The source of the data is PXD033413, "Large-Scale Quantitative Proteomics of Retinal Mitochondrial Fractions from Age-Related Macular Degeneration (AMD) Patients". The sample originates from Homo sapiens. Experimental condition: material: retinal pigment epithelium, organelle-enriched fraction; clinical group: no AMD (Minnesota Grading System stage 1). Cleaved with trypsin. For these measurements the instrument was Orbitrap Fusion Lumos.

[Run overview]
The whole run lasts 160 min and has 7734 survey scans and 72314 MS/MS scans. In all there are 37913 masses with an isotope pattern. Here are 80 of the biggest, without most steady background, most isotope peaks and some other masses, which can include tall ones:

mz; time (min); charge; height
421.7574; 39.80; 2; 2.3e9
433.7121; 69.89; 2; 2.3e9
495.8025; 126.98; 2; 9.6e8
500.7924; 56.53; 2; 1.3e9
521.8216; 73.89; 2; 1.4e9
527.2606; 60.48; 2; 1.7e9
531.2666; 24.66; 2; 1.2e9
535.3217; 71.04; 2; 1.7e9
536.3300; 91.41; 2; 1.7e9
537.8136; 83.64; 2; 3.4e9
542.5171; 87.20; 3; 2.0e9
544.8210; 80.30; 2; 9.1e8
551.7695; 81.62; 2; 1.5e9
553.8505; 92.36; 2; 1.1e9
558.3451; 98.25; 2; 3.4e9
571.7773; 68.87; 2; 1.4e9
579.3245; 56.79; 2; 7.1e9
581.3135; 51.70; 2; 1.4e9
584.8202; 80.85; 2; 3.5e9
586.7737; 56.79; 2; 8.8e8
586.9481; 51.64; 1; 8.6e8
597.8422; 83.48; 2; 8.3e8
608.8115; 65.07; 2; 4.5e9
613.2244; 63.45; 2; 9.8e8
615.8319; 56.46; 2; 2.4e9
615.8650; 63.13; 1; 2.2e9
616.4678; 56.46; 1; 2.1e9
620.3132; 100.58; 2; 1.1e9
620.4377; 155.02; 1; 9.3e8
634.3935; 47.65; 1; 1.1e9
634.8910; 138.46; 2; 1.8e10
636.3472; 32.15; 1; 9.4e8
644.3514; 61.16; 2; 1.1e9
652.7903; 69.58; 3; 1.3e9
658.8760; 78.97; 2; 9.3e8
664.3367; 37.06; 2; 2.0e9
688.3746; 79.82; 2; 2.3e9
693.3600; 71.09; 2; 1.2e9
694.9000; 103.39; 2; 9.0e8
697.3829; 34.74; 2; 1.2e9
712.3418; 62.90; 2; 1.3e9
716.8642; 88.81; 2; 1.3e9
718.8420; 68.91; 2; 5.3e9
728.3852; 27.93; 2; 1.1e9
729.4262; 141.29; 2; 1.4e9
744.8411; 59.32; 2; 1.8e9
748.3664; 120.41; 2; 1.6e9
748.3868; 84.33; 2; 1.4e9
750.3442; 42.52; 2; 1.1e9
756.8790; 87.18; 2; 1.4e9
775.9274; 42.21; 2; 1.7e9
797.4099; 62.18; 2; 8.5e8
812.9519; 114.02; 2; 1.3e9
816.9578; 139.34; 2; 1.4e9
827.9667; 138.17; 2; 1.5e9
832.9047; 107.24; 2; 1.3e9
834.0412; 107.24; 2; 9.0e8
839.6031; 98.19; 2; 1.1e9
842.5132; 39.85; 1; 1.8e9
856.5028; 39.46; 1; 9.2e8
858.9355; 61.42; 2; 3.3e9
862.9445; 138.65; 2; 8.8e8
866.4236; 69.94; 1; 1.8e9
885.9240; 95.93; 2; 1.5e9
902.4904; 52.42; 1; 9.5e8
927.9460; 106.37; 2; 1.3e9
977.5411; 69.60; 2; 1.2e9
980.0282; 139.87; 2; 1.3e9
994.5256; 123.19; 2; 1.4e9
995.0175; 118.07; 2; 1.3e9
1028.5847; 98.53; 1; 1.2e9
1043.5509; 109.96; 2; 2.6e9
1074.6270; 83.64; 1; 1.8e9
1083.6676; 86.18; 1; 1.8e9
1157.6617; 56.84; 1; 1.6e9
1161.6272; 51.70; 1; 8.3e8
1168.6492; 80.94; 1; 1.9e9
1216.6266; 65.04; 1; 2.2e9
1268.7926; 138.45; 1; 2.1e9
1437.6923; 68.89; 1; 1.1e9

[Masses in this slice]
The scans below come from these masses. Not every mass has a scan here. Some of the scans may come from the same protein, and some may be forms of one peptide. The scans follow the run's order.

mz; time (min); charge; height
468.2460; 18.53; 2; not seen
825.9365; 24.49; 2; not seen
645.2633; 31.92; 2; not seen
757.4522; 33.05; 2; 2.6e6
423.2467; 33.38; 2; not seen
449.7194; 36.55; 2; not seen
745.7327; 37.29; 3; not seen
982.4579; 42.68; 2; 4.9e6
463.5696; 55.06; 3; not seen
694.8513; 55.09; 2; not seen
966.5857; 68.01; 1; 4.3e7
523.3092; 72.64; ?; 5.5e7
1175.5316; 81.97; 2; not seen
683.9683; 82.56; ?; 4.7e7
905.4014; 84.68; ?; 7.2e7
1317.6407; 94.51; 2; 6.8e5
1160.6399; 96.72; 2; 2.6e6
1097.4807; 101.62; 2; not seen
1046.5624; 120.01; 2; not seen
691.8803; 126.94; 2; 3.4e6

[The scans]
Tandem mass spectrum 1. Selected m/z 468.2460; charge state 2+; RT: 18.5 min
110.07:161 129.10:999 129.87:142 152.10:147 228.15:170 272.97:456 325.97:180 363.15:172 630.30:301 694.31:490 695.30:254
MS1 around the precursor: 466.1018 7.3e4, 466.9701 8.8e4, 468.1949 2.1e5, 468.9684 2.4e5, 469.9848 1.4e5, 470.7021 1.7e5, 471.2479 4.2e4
Peak labels: 694.31 y6
Call: KLTEAM(+15.99)NL
Conf.: 0.60
Close rivals: none found

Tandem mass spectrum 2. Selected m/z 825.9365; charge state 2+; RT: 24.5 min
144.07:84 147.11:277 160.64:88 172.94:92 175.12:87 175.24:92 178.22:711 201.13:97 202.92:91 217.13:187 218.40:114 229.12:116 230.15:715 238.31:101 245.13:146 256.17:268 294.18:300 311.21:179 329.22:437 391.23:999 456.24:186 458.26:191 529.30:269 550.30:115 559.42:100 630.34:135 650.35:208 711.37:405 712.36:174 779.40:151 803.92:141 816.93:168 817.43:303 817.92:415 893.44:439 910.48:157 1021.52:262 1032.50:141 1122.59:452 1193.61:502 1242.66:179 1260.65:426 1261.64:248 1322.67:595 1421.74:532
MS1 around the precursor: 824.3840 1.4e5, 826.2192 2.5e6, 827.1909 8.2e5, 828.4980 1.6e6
Peak labels: 147.11 y1; 294.18 y2; 391.23 y3; 650.35 y6; 779.40 y7; 893.44 y8; 1021.52 y9; 1122.59 y10; 1193.61 y11; 1322.67 y12; 1421.74 y13; 711.37 y13^2; 230.15 b2; 329.22 b3; 458.26 b4; 529.30 b5; 630.34 b6; 1260.65 b12; 311.21 b3-H2O; 816.93 p-H2O^2; 817.43 p-NH3^2; 217.13 internal-PF-CO; 245.13 internal-PF
Call: TKVEATKNETSAPFK
Conf.: 0.99
Close rivals: none found

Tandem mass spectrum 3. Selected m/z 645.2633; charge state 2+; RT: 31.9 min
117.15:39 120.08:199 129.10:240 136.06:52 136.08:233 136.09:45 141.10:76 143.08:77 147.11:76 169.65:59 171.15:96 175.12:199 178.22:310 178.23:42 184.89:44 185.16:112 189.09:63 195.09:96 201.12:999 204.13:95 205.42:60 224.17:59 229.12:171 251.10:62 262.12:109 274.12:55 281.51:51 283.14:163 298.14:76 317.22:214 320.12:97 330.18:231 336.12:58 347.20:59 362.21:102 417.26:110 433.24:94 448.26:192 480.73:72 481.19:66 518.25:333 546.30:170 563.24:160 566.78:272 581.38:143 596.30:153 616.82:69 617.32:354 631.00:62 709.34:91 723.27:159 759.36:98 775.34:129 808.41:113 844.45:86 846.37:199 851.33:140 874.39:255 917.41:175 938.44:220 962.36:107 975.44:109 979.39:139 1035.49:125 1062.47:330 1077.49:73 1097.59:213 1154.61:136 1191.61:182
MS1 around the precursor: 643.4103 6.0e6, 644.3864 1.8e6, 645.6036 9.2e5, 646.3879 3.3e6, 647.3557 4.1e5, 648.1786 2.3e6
Peak labels: 175.12 y1; 563.24 y4; 723.27 y5; 851.33 y6; 979.39 y7; 962.36 y7-NH3; 283.14 a2; 120.08 Imm-F; 136.08 Imm-Y
Call: YFQQC(+57.02)PMC(+57.02)R
Conf.: 0.90
Close rivals: none found

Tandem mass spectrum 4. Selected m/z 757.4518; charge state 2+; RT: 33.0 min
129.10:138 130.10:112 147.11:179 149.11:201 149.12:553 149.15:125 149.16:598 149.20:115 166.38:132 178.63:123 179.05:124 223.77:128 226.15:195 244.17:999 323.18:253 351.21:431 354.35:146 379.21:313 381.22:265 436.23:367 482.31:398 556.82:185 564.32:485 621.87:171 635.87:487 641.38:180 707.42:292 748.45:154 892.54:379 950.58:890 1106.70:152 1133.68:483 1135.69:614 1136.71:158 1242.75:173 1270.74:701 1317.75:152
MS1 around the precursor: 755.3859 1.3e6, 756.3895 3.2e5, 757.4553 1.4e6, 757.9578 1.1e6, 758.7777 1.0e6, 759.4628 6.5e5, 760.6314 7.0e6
Peak labels: 147.11 y1; 244.17 y2; 381.22 y3; 641.38 y5; 950.58 y8; 1135.69 y10; 379.21 b4; 436.23 b5; 564.32 b6; 1133.68 b11; 1270.74 b12; 635.87 b12^2; 129.10 y1-H2O; 226.15 y2-H2O; 351.21 a4; 1242.75 a12; 748.45 p-H2O^2; 323.18 internal-HGK; 707.42 internal-PVIFLH
Call: IGAHGKPVIFLHPK
Conf.: 0.99
Close rivals: none found

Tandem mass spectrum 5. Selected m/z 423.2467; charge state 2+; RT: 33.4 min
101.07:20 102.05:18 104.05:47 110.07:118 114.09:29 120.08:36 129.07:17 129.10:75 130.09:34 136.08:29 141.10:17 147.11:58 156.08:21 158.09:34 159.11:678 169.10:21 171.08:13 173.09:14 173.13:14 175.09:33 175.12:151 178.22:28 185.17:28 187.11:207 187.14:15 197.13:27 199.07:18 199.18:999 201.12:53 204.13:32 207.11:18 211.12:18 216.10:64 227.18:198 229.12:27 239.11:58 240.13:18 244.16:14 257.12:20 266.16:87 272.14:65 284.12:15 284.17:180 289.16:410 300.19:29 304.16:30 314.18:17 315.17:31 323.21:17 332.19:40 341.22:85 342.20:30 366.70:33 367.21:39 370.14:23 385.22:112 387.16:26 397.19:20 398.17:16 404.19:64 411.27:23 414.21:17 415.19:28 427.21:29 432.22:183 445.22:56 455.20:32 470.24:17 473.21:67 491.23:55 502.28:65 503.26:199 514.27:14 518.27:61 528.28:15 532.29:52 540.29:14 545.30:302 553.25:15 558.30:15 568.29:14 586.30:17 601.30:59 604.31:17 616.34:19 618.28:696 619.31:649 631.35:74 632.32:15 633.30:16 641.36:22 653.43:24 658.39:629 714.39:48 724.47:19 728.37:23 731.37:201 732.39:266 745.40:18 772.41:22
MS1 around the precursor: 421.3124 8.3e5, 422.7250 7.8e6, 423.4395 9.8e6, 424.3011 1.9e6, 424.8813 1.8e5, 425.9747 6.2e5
Peak labels: 147.11 y1; 284.17 y2; 385.22 y3; 532.29 y4; 619.31 y5; 366.70 y6^2; 227.18 b2; 129.10 y1-H2O; 130.09 y1-NH3; 266.16 y2-H2O; 367.21 y3-H2O; 514.27 y4-H2O; 601.30 y5-H2O; 714.39 y6-H2O; 199.18 a2; 473.21 internal-SFTH; 110.07 Imm-H; 120.08 Imm-F
Call: LLSFTHK
Conf.: 0.99
Close rivals: none found
Likely also present: LLDVDNR (2+), giving 175.12 y1; 289.16 y2; 342.20 b3; 404.19 y3; 503.26 y4; 618.28 y5; 731.37 y6

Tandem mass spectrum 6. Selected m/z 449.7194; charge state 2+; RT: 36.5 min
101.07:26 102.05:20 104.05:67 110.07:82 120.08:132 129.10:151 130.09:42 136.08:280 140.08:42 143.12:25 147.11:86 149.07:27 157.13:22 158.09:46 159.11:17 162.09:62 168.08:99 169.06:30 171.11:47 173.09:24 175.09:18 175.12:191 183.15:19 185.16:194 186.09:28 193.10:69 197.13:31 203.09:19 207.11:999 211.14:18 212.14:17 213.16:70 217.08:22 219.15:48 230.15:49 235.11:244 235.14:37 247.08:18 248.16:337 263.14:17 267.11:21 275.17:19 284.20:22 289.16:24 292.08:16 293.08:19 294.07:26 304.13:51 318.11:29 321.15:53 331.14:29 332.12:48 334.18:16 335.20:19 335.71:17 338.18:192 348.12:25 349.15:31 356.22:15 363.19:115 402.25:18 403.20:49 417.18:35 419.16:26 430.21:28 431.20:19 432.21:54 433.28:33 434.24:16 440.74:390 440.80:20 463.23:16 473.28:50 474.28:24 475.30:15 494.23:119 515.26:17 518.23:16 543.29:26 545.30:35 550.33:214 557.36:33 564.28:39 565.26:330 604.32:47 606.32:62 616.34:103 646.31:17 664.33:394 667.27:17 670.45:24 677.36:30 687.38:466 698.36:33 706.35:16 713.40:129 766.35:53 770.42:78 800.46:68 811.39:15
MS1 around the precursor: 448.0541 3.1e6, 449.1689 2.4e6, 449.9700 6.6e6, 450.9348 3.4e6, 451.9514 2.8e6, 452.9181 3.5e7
Peak labels: 147.11 y1; 248.16 y2; 363.19 y3; 494.23 y4; 565.26 y5; 664.33 y6; 235.11 b2; 334.18 b3; 129.10 y1-H2O; 130.09 y1-NH3; 230.15 y2-H2O; 207.11 a2; 318.11 internal-AMD; 348.12 internal-MDT; 417.18 internal-VAMD; 419.16 internal-AMDT; 104.05 Imm-M; 120.08 Imm-F
Call: SFVAMDTK
Conf.: 0.99
Close rivals: none found
Likely also present: MC(+57.02)MALGGR (2+), giving 175.12 y1; 289.16 y3; 292.08 b2; 402.25 y4; 473.28 y5; 604.32 y6

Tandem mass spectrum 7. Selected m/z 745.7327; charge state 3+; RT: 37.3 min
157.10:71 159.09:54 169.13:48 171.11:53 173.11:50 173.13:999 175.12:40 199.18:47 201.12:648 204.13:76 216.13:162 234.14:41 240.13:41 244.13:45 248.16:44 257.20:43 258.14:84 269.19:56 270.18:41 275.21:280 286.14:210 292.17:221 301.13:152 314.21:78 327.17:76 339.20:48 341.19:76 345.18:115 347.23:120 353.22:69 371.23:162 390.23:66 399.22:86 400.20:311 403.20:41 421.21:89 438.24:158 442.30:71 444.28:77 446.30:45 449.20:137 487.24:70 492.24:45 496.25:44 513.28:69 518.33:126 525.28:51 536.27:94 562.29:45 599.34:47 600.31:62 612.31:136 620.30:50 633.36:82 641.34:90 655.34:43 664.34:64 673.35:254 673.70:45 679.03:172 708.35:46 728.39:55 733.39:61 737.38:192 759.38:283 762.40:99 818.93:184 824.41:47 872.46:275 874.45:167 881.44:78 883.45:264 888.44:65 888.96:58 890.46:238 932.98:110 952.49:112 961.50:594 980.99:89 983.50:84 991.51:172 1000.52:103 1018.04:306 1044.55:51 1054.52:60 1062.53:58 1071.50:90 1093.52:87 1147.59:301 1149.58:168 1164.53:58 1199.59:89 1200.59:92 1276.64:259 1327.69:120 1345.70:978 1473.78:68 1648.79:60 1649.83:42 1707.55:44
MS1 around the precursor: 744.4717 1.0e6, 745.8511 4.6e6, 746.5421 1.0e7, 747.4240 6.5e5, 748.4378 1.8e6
Peak labels: 275.21 y2; 390.23 y3; 518.33 y4; 633.36 y5; 890.46 y8; 991.51 y9; 496.25 y9^2; 1062.53 y10; 1149.58 y11; 1345.70 y13; 673.35 y13^2; 818.93 y15^2; 883.45 y16^2; 932.98 y17^2; 961.50 y18^2; 641.34 y18^3; 1018.04 y19^2; 679.03 y19^3; 201.12 b2; 314.21 b3; 371.23 b4; 599.34 b6; 762.40 b7; 1473.78 b15; 980.99 b19^2; 257.20 y2-H2O; 487.24 y9-H2O^2; 1327.69 y13-H2O; 664.34 y13-H2O^2; 874.45 y16-H2O^2; 952.49 y18-H2O^2; 353.22 b4-H2O; 728.39 b15-H2O^2; 173.13 a2; 157.10 internal-GV; 171.11 internal-IG; 216.13 internal-DK-CO; 240.13 internal-VSA-H2O; 244.13 internal-DK; 258.14 internal-VSA; 270.18 internal-IGV; 286.14 internal-GVE; 292.17 internal-YK; 399.22 internal-IGVE; 403.20 internal-EYK-H2O; 421.21 internal-EYK; 449.20 internal-GVEY
Call: SLIGVEYKPVSATGAEDKDKK
Conf.: 0.99
Close rivals: none found

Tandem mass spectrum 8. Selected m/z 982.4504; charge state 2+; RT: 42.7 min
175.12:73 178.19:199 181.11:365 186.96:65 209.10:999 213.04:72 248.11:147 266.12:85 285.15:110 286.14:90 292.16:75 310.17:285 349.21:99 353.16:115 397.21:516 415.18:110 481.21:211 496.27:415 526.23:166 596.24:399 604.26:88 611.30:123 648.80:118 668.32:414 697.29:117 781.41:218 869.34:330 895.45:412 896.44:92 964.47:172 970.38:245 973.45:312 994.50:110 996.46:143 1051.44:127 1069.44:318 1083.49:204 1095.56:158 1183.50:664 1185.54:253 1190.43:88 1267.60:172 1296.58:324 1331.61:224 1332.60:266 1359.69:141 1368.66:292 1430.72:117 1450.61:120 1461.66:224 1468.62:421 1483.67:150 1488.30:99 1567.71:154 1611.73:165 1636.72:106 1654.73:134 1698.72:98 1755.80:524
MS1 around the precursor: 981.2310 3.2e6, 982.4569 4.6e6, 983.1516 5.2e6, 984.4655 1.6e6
Peak labels: 310.17 y2; 397.21 y3; 496.27 y4; 611.30 y5; 668.32 y6; 781.41 y7; 895.45 y8; 1095.56 y10; 1267.60 y12; 1368.66 y13; 1483.67 y14; 1611.73 y16; 1755.80 y18; 209.10 b2; 266.12 b3; 353.16 b4; 481.21 b6; 596.24 b7; 697.29 b8; 869.34 b10; 970.38 b11; 1069.44 b12; 1183.50 b13; 1296.58 b14; 648.80 b14^2; 1468.62 b16; 1567.71 b17; 1654.73 b18; 292.16 y2-H2O; 248.11 b3-H2O; 1051.44 b12-H2O; 526.23 b12-H2O^2; 1450.61 b16-H2O; 1636.72 b18-H2O; 181.11 a2; 973.45 p-H2O^2; 285.15 internal-NIG; 286.14 internal-IGD
Call: HAGSGADTGDTVNIGDVSYK
Conf.: 0.99
Close rivals: none found

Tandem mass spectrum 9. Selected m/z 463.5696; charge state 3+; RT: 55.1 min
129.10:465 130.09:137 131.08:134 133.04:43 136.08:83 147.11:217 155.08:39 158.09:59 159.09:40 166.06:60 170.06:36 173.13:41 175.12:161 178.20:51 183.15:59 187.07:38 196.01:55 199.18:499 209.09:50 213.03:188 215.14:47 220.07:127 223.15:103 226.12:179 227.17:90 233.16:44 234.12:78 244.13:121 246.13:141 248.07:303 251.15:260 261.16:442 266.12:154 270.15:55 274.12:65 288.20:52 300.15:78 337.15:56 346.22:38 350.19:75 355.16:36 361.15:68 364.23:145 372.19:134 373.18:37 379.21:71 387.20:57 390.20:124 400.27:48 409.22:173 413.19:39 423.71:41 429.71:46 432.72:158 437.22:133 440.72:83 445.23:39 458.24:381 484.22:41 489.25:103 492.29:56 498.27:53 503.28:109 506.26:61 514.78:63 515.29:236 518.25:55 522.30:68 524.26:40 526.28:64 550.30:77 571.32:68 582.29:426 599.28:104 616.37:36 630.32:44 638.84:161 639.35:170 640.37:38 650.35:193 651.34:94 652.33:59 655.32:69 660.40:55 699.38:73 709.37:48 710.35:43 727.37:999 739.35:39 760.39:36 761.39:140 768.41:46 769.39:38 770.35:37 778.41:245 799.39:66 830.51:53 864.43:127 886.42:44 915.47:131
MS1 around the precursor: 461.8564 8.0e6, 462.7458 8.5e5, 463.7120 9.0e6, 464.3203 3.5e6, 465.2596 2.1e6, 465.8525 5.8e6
Peak labels: 147.11 y1; 261.16 y2; 131.08 y2^2; 390.20 y3; 503.28 y4; 650.35 y5; 778.41 y6; 915.47 y7; 458.24 y7^2; 514.78 y8^2; 571.32 y9^2; 651.34 y10^2; 248.07 b2; 361.15 b3; 739.35 b6; 886.42 b7; 129.10 y1-H2O; 130.09 y1-NH3; 244.13 y2-NH3; 372.19 y3-H2O; 760.39 y6-H2O; 761.39 y6-NH3; 506.26 y8-NH3^2; 220.07 a2; 364.23 internal-LLH; 379.21 internal-LHQ; 413.19 internal-HQF; 492.29 internal-LLHQ; 524.26 internal-C(+57.02)LLH; 526.28 internal-LHQF; 133.04 Imm-C(cam)
Call: SC(+57.02)LLHQFIENK
Conf.: 0.99
Close rivals: none found

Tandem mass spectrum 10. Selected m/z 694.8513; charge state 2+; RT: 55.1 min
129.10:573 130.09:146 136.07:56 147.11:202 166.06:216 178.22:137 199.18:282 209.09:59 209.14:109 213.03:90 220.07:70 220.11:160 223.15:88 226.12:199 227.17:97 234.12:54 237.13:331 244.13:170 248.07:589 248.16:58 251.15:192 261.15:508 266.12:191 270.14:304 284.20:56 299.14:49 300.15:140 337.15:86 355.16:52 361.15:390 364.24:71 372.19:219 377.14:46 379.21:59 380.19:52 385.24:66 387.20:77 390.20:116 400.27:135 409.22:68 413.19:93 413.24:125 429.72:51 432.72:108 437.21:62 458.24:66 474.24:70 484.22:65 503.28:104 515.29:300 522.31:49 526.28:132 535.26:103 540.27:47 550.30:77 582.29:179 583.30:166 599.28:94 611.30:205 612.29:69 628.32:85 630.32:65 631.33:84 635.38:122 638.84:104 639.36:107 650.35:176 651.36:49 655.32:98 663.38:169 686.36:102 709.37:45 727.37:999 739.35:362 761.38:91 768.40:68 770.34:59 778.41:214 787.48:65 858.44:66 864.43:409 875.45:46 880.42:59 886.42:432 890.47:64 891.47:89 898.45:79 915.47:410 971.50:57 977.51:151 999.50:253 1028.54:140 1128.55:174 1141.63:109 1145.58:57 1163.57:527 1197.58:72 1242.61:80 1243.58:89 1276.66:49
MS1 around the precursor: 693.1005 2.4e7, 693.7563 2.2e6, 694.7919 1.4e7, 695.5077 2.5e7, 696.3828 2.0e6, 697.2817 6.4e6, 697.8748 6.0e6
The same neutral mass as scan 9, at another charge and at about the same time. The peaks in common include scan 9's y1, y2, y3, y4, y5, y6, y7 and y7^2.
Peak labels: 147.11 y1; 261.15 y2; 390.20 y3; 503.28 y4; 650.35 y5; 778.41 y6; 915.47 y7; 458.24 y7^2; 1028.54 y8; 1141.63 y9; 248.07 b2; 361.15 b3; 474.24 b4; 611.30 b5; 739.35 b6; 886.42 b7; 999.50 b8; 1128.55 b9; 129.10 y1-H2O; 130.09 y1-NH3; 244.13 y2-NH3; 372.19 y3-H2O; 761.38 y6-NH3; 898.45 y7-NH3; 220.07 a2; 583.30 a5; 364.24 internal-LLH; 379.21 internal-LHQ; 413.19 internal-HQF; 526.28 internal-LHQF
Call: SC(+57.02)LLHQFIENK
Conf.: 0.99
Close rivals: none found

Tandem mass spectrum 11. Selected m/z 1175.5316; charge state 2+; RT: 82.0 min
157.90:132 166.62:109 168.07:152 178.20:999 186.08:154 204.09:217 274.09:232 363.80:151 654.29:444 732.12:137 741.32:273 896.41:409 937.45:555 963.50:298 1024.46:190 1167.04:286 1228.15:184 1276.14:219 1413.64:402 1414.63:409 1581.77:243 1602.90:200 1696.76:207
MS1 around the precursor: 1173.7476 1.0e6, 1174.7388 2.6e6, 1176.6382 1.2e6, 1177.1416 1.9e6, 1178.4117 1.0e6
Peak labels: 654.29 y5; 741.32 y6; 937.45 y8; 896.41 b7; 1024.46 b8; 1413.64 b11; 1696.76 b14; 1167.04 p-NH3^2; 1414.63 b11 M+1
Call: RGFFIC(+57.02)DQPYEPVSPYSC(+57.02)K
Conf.: 0.90
Close rivals: none found

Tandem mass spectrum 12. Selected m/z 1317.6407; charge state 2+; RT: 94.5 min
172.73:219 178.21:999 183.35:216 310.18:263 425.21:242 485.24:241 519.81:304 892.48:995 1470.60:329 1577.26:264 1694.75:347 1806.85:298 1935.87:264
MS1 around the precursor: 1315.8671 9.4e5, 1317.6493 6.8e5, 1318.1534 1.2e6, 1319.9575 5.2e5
Peak labels: 310.18 y2; 425.21 y3; 892.48 y7; 1806.85 y15; 485.24 b5
Call: NLADATIEINTDDNLEPELKDYK
Conf.: 0.60
Close rivals: none found

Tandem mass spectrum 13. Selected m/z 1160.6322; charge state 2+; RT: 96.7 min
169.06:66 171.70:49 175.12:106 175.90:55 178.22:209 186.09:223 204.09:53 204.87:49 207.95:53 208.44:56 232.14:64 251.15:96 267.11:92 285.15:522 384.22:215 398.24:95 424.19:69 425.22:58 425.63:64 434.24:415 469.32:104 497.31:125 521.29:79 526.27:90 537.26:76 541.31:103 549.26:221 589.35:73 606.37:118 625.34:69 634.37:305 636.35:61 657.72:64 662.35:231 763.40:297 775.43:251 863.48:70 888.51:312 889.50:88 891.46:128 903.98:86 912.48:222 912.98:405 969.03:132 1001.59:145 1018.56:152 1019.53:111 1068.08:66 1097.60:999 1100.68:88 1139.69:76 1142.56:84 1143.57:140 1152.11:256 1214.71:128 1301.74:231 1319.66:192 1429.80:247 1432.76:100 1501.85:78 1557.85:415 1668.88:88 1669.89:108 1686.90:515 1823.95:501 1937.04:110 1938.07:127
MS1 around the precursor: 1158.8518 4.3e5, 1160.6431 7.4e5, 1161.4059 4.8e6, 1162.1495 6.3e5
Peak labels: 175.12 y1; 232.14 y2; 434.24 y4; 549.26 y5; 662.35 y6; 775.43 y7; 888.51 y8; 1001.59 y9; 1100.68 y10; 1214.71 y11; 1301.74 y12; 1429.80 y13; 1557.85 y14; 1686.90 y15; 1823.95 y16; 912.48 y16^2; 1937.04 y17; 969.03 y17^2; 1018.56 y18^2; 1068.08 y19^2; 186.09 b2; 285.15 b3; 384.22 b4; 497.31 b5; 634.37 b6; 763.40 b7; 891.46 b8; 1019.53 b9; 1319.66 b12; 1432.76 b13; 1668.88 y15-H2O; 1669.89 y15-NH3; 903.98 y16-NH3^2; 169.06 b2-NH3; 606.37 a6; 1152.11 p-NH3^2; 251.15 internal-LH; 267.11 internal-HE; 912.98 y16^2 M+1
Call: GQVVLHEQQSNVILLLDTTGR
Conf.: 0.99
Close rivals: none found

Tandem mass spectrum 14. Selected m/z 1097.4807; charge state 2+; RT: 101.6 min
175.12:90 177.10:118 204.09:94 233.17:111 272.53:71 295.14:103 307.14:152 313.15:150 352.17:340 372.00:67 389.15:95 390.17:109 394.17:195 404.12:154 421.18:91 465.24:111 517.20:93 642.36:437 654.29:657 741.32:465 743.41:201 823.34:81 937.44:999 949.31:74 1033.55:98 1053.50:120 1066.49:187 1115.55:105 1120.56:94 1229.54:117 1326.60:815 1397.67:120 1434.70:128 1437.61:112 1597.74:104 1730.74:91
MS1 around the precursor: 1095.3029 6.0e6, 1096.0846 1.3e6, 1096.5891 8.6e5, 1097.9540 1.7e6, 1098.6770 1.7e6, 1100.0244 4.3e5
Relative to scan 11, the neutral mass is about 156.10 Da lighter. Recurring here: scan 11's y5, y6 and y8.
Peak labels: 307.14 y2; 394.17 y3; 654.29 y5; 741.32 y6; 937.44 y8; 1066.49 y9; 1229.54 y10; 1326.60 y11; 352.17 b3; 177.10 a2; 389.15 internal-IC(+57.02)D; 390.17 internal-PYE; 404.12 internal-C(+57.02)DQ; 517.20 internal-IC(+57.02)DQ
Call: GFFIC(+57.02)DQPYEPVSPYSC(+57.02)K
Conf.: 0.99
Close rivals: none found

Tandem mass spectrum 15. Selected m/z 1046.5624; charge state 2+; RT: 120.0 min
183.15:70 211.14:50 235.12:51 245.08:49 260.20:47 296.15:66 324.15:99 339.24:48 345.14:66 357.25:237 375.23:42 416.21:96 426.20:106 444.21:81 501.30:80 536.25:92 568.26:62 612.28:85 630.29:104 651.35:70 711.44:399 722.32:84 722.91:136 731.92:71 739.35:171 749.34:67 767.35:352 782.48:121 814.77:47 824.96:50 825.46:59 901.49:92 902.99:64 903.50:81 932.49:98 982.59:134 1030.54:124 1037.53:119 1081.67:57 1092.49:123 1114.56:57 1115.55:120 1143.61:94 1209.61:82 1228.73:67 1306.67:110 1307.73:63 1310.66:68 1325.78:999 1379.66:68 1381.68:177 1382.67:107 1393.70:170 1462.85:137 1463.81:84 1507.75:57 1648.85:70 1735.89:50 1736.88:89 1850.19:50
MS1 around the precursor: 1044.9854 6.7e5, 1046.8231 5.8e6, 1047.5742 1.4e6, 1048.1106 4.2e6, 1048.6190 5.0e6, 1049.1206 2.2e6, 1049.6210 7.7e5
Peak labels: 260.20 y2; 357.25 y3; 501.30 y5; 711.44 y7; 782.48 y8; 982.59 y10; 1081.67 y11; 1228.73 y12; 1325.78 y13; 1462.85 y14; 731.92 y14^2; 824.96 y15^2; 902.99 y17^2; 345.14 b4; 444.21 b5; 630.29 b6; 767.35 b7; 1310.66 b12; 1381.68 b13; 1648.85 b16; 1735.89 b17; 339.24 y3-H2O; 722.91 y14-H2O^2; 426.20 b5-H2O; 612.28 b6-H2O; 749.34 b7-H2O; 416.21 a5; 739.35 a7; 183.15 internal-PL-CO; 211.14 internal-PL; 235.12 internal-HP; 296.15 internal-WH-CO; 324.15 internal-WH; 825.46 y15^2 M+1; 903.50 y17^2 M+1; 1736.88 b17 M+1
Call: TAN(+0.98)GVWHPFVTVAPLGSPLK
Conf.: 0.90
Close rivals: none found

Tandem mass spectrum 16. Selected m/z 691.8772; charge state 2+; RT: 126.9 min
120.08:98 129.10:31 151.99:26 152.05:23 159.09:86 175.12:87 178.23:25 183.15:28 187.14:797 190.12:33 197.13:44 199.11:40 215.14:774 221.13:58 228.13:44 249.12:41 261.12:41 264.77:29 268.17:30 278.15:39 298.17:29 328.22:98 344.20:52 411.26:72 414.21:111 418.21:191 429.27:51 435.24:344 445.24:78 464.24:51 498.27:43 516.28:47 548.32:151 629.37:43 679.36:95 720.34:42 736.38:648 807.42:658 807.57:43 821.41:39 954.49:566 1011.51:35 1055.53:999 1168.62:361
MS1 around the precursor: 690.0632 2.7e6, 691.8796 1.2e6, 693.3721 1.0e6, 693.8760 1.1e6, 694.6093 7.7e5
Peak labels: 175.12 y1; 435.24 y3; 548.32 y4; 679.36 y5; 736.38 y6; 807.42 y7; 954.49 y8; 1055.53 y9; 1168.62 y10; 215.14 b2; 328.22 b3; 429.27 b4; 418.21 y3-NH3; 197.13 b2-H2O; 411.26 b4-H2O; 629.37 b6-H2O; 187.14 a2; 221.13 internal-TF-CO; 249.12 internal-TF; 261.12 internal-PY; 120.08 Imm-F
Call: TLITFAGMIPYR
Conf.: 0.99
Close rivals: none found

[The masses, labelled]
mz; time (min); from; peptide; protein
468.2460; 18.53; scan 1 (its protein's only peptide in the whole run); KLTEAM(+15.99)NL (uncertain); SGCE, if the peptide is right (rests on one peptide)
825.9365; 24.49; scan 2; TKVEATKNETSAPFK; EPRS1
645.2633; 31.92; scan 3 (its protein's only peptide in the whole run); YFQQC(+57.02)PMC(+57.02)R; CGRRF1 (rests on one peptide)
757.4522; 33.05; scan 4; IGAHGKPVIFLHPK; MCEE
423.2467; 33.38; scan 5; LLSFTHK; VWA8
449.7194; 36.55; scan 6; SFVAMDTK; VWA8
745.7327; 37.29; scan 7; SLIGVEYKPVSATGAEDKDKK; EPRS1
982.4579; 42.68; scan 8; HAGSGADTGDTVNIGDVSYK; VWA8
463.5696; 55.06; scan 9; SC(+57.02)LLHQFIENK; RAB4B
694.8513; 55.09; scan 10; SC(+57.02)LLHQFIENK; RAB4B
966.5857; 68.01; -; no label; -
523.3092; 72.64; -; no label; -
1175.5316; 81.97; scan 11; RGFFIC(+57.02)DQPYEPVSPYSC(+57.02)K; EPRS1
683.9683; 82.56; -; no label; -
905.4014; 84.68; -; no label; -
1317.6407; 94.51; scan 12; NLADATIEINTDDNLEPELKDYK (uncertain); VWA8, if the peptide is right
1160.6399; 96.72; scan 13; GQVVLHEQQSNVILLLDTTGR; VWA8
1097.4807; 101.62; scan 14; GFFIC(+57.02)DQPYEPVSPYSC(+57.02)K; EPRS1
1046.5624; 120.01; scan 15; TAN(+0.98)GVWHPFVTVAPLGSPLK; VWA8
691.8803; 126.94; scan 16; TLITFAGMIPYR; NUP93

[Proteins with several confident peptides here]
- Scans 2, 7, 11 and 14: 4 peptides of Bifunctional glutamate/proline--tRNA ligase (EPRS1, P07814). These scans cover residues 675-693, 719-733 and 944-964 of its 1512 residues.
- Scans 5, 6, 8, 13 and 15: 5 peptides of von Willebrand factor A domain-containing protein 8 (VWA8, A3KMH1). These scans cover residues 47-66, 635-641, 1160-1200 and 1880-1887 of its 1905 residues. Scan 12 may belong here too.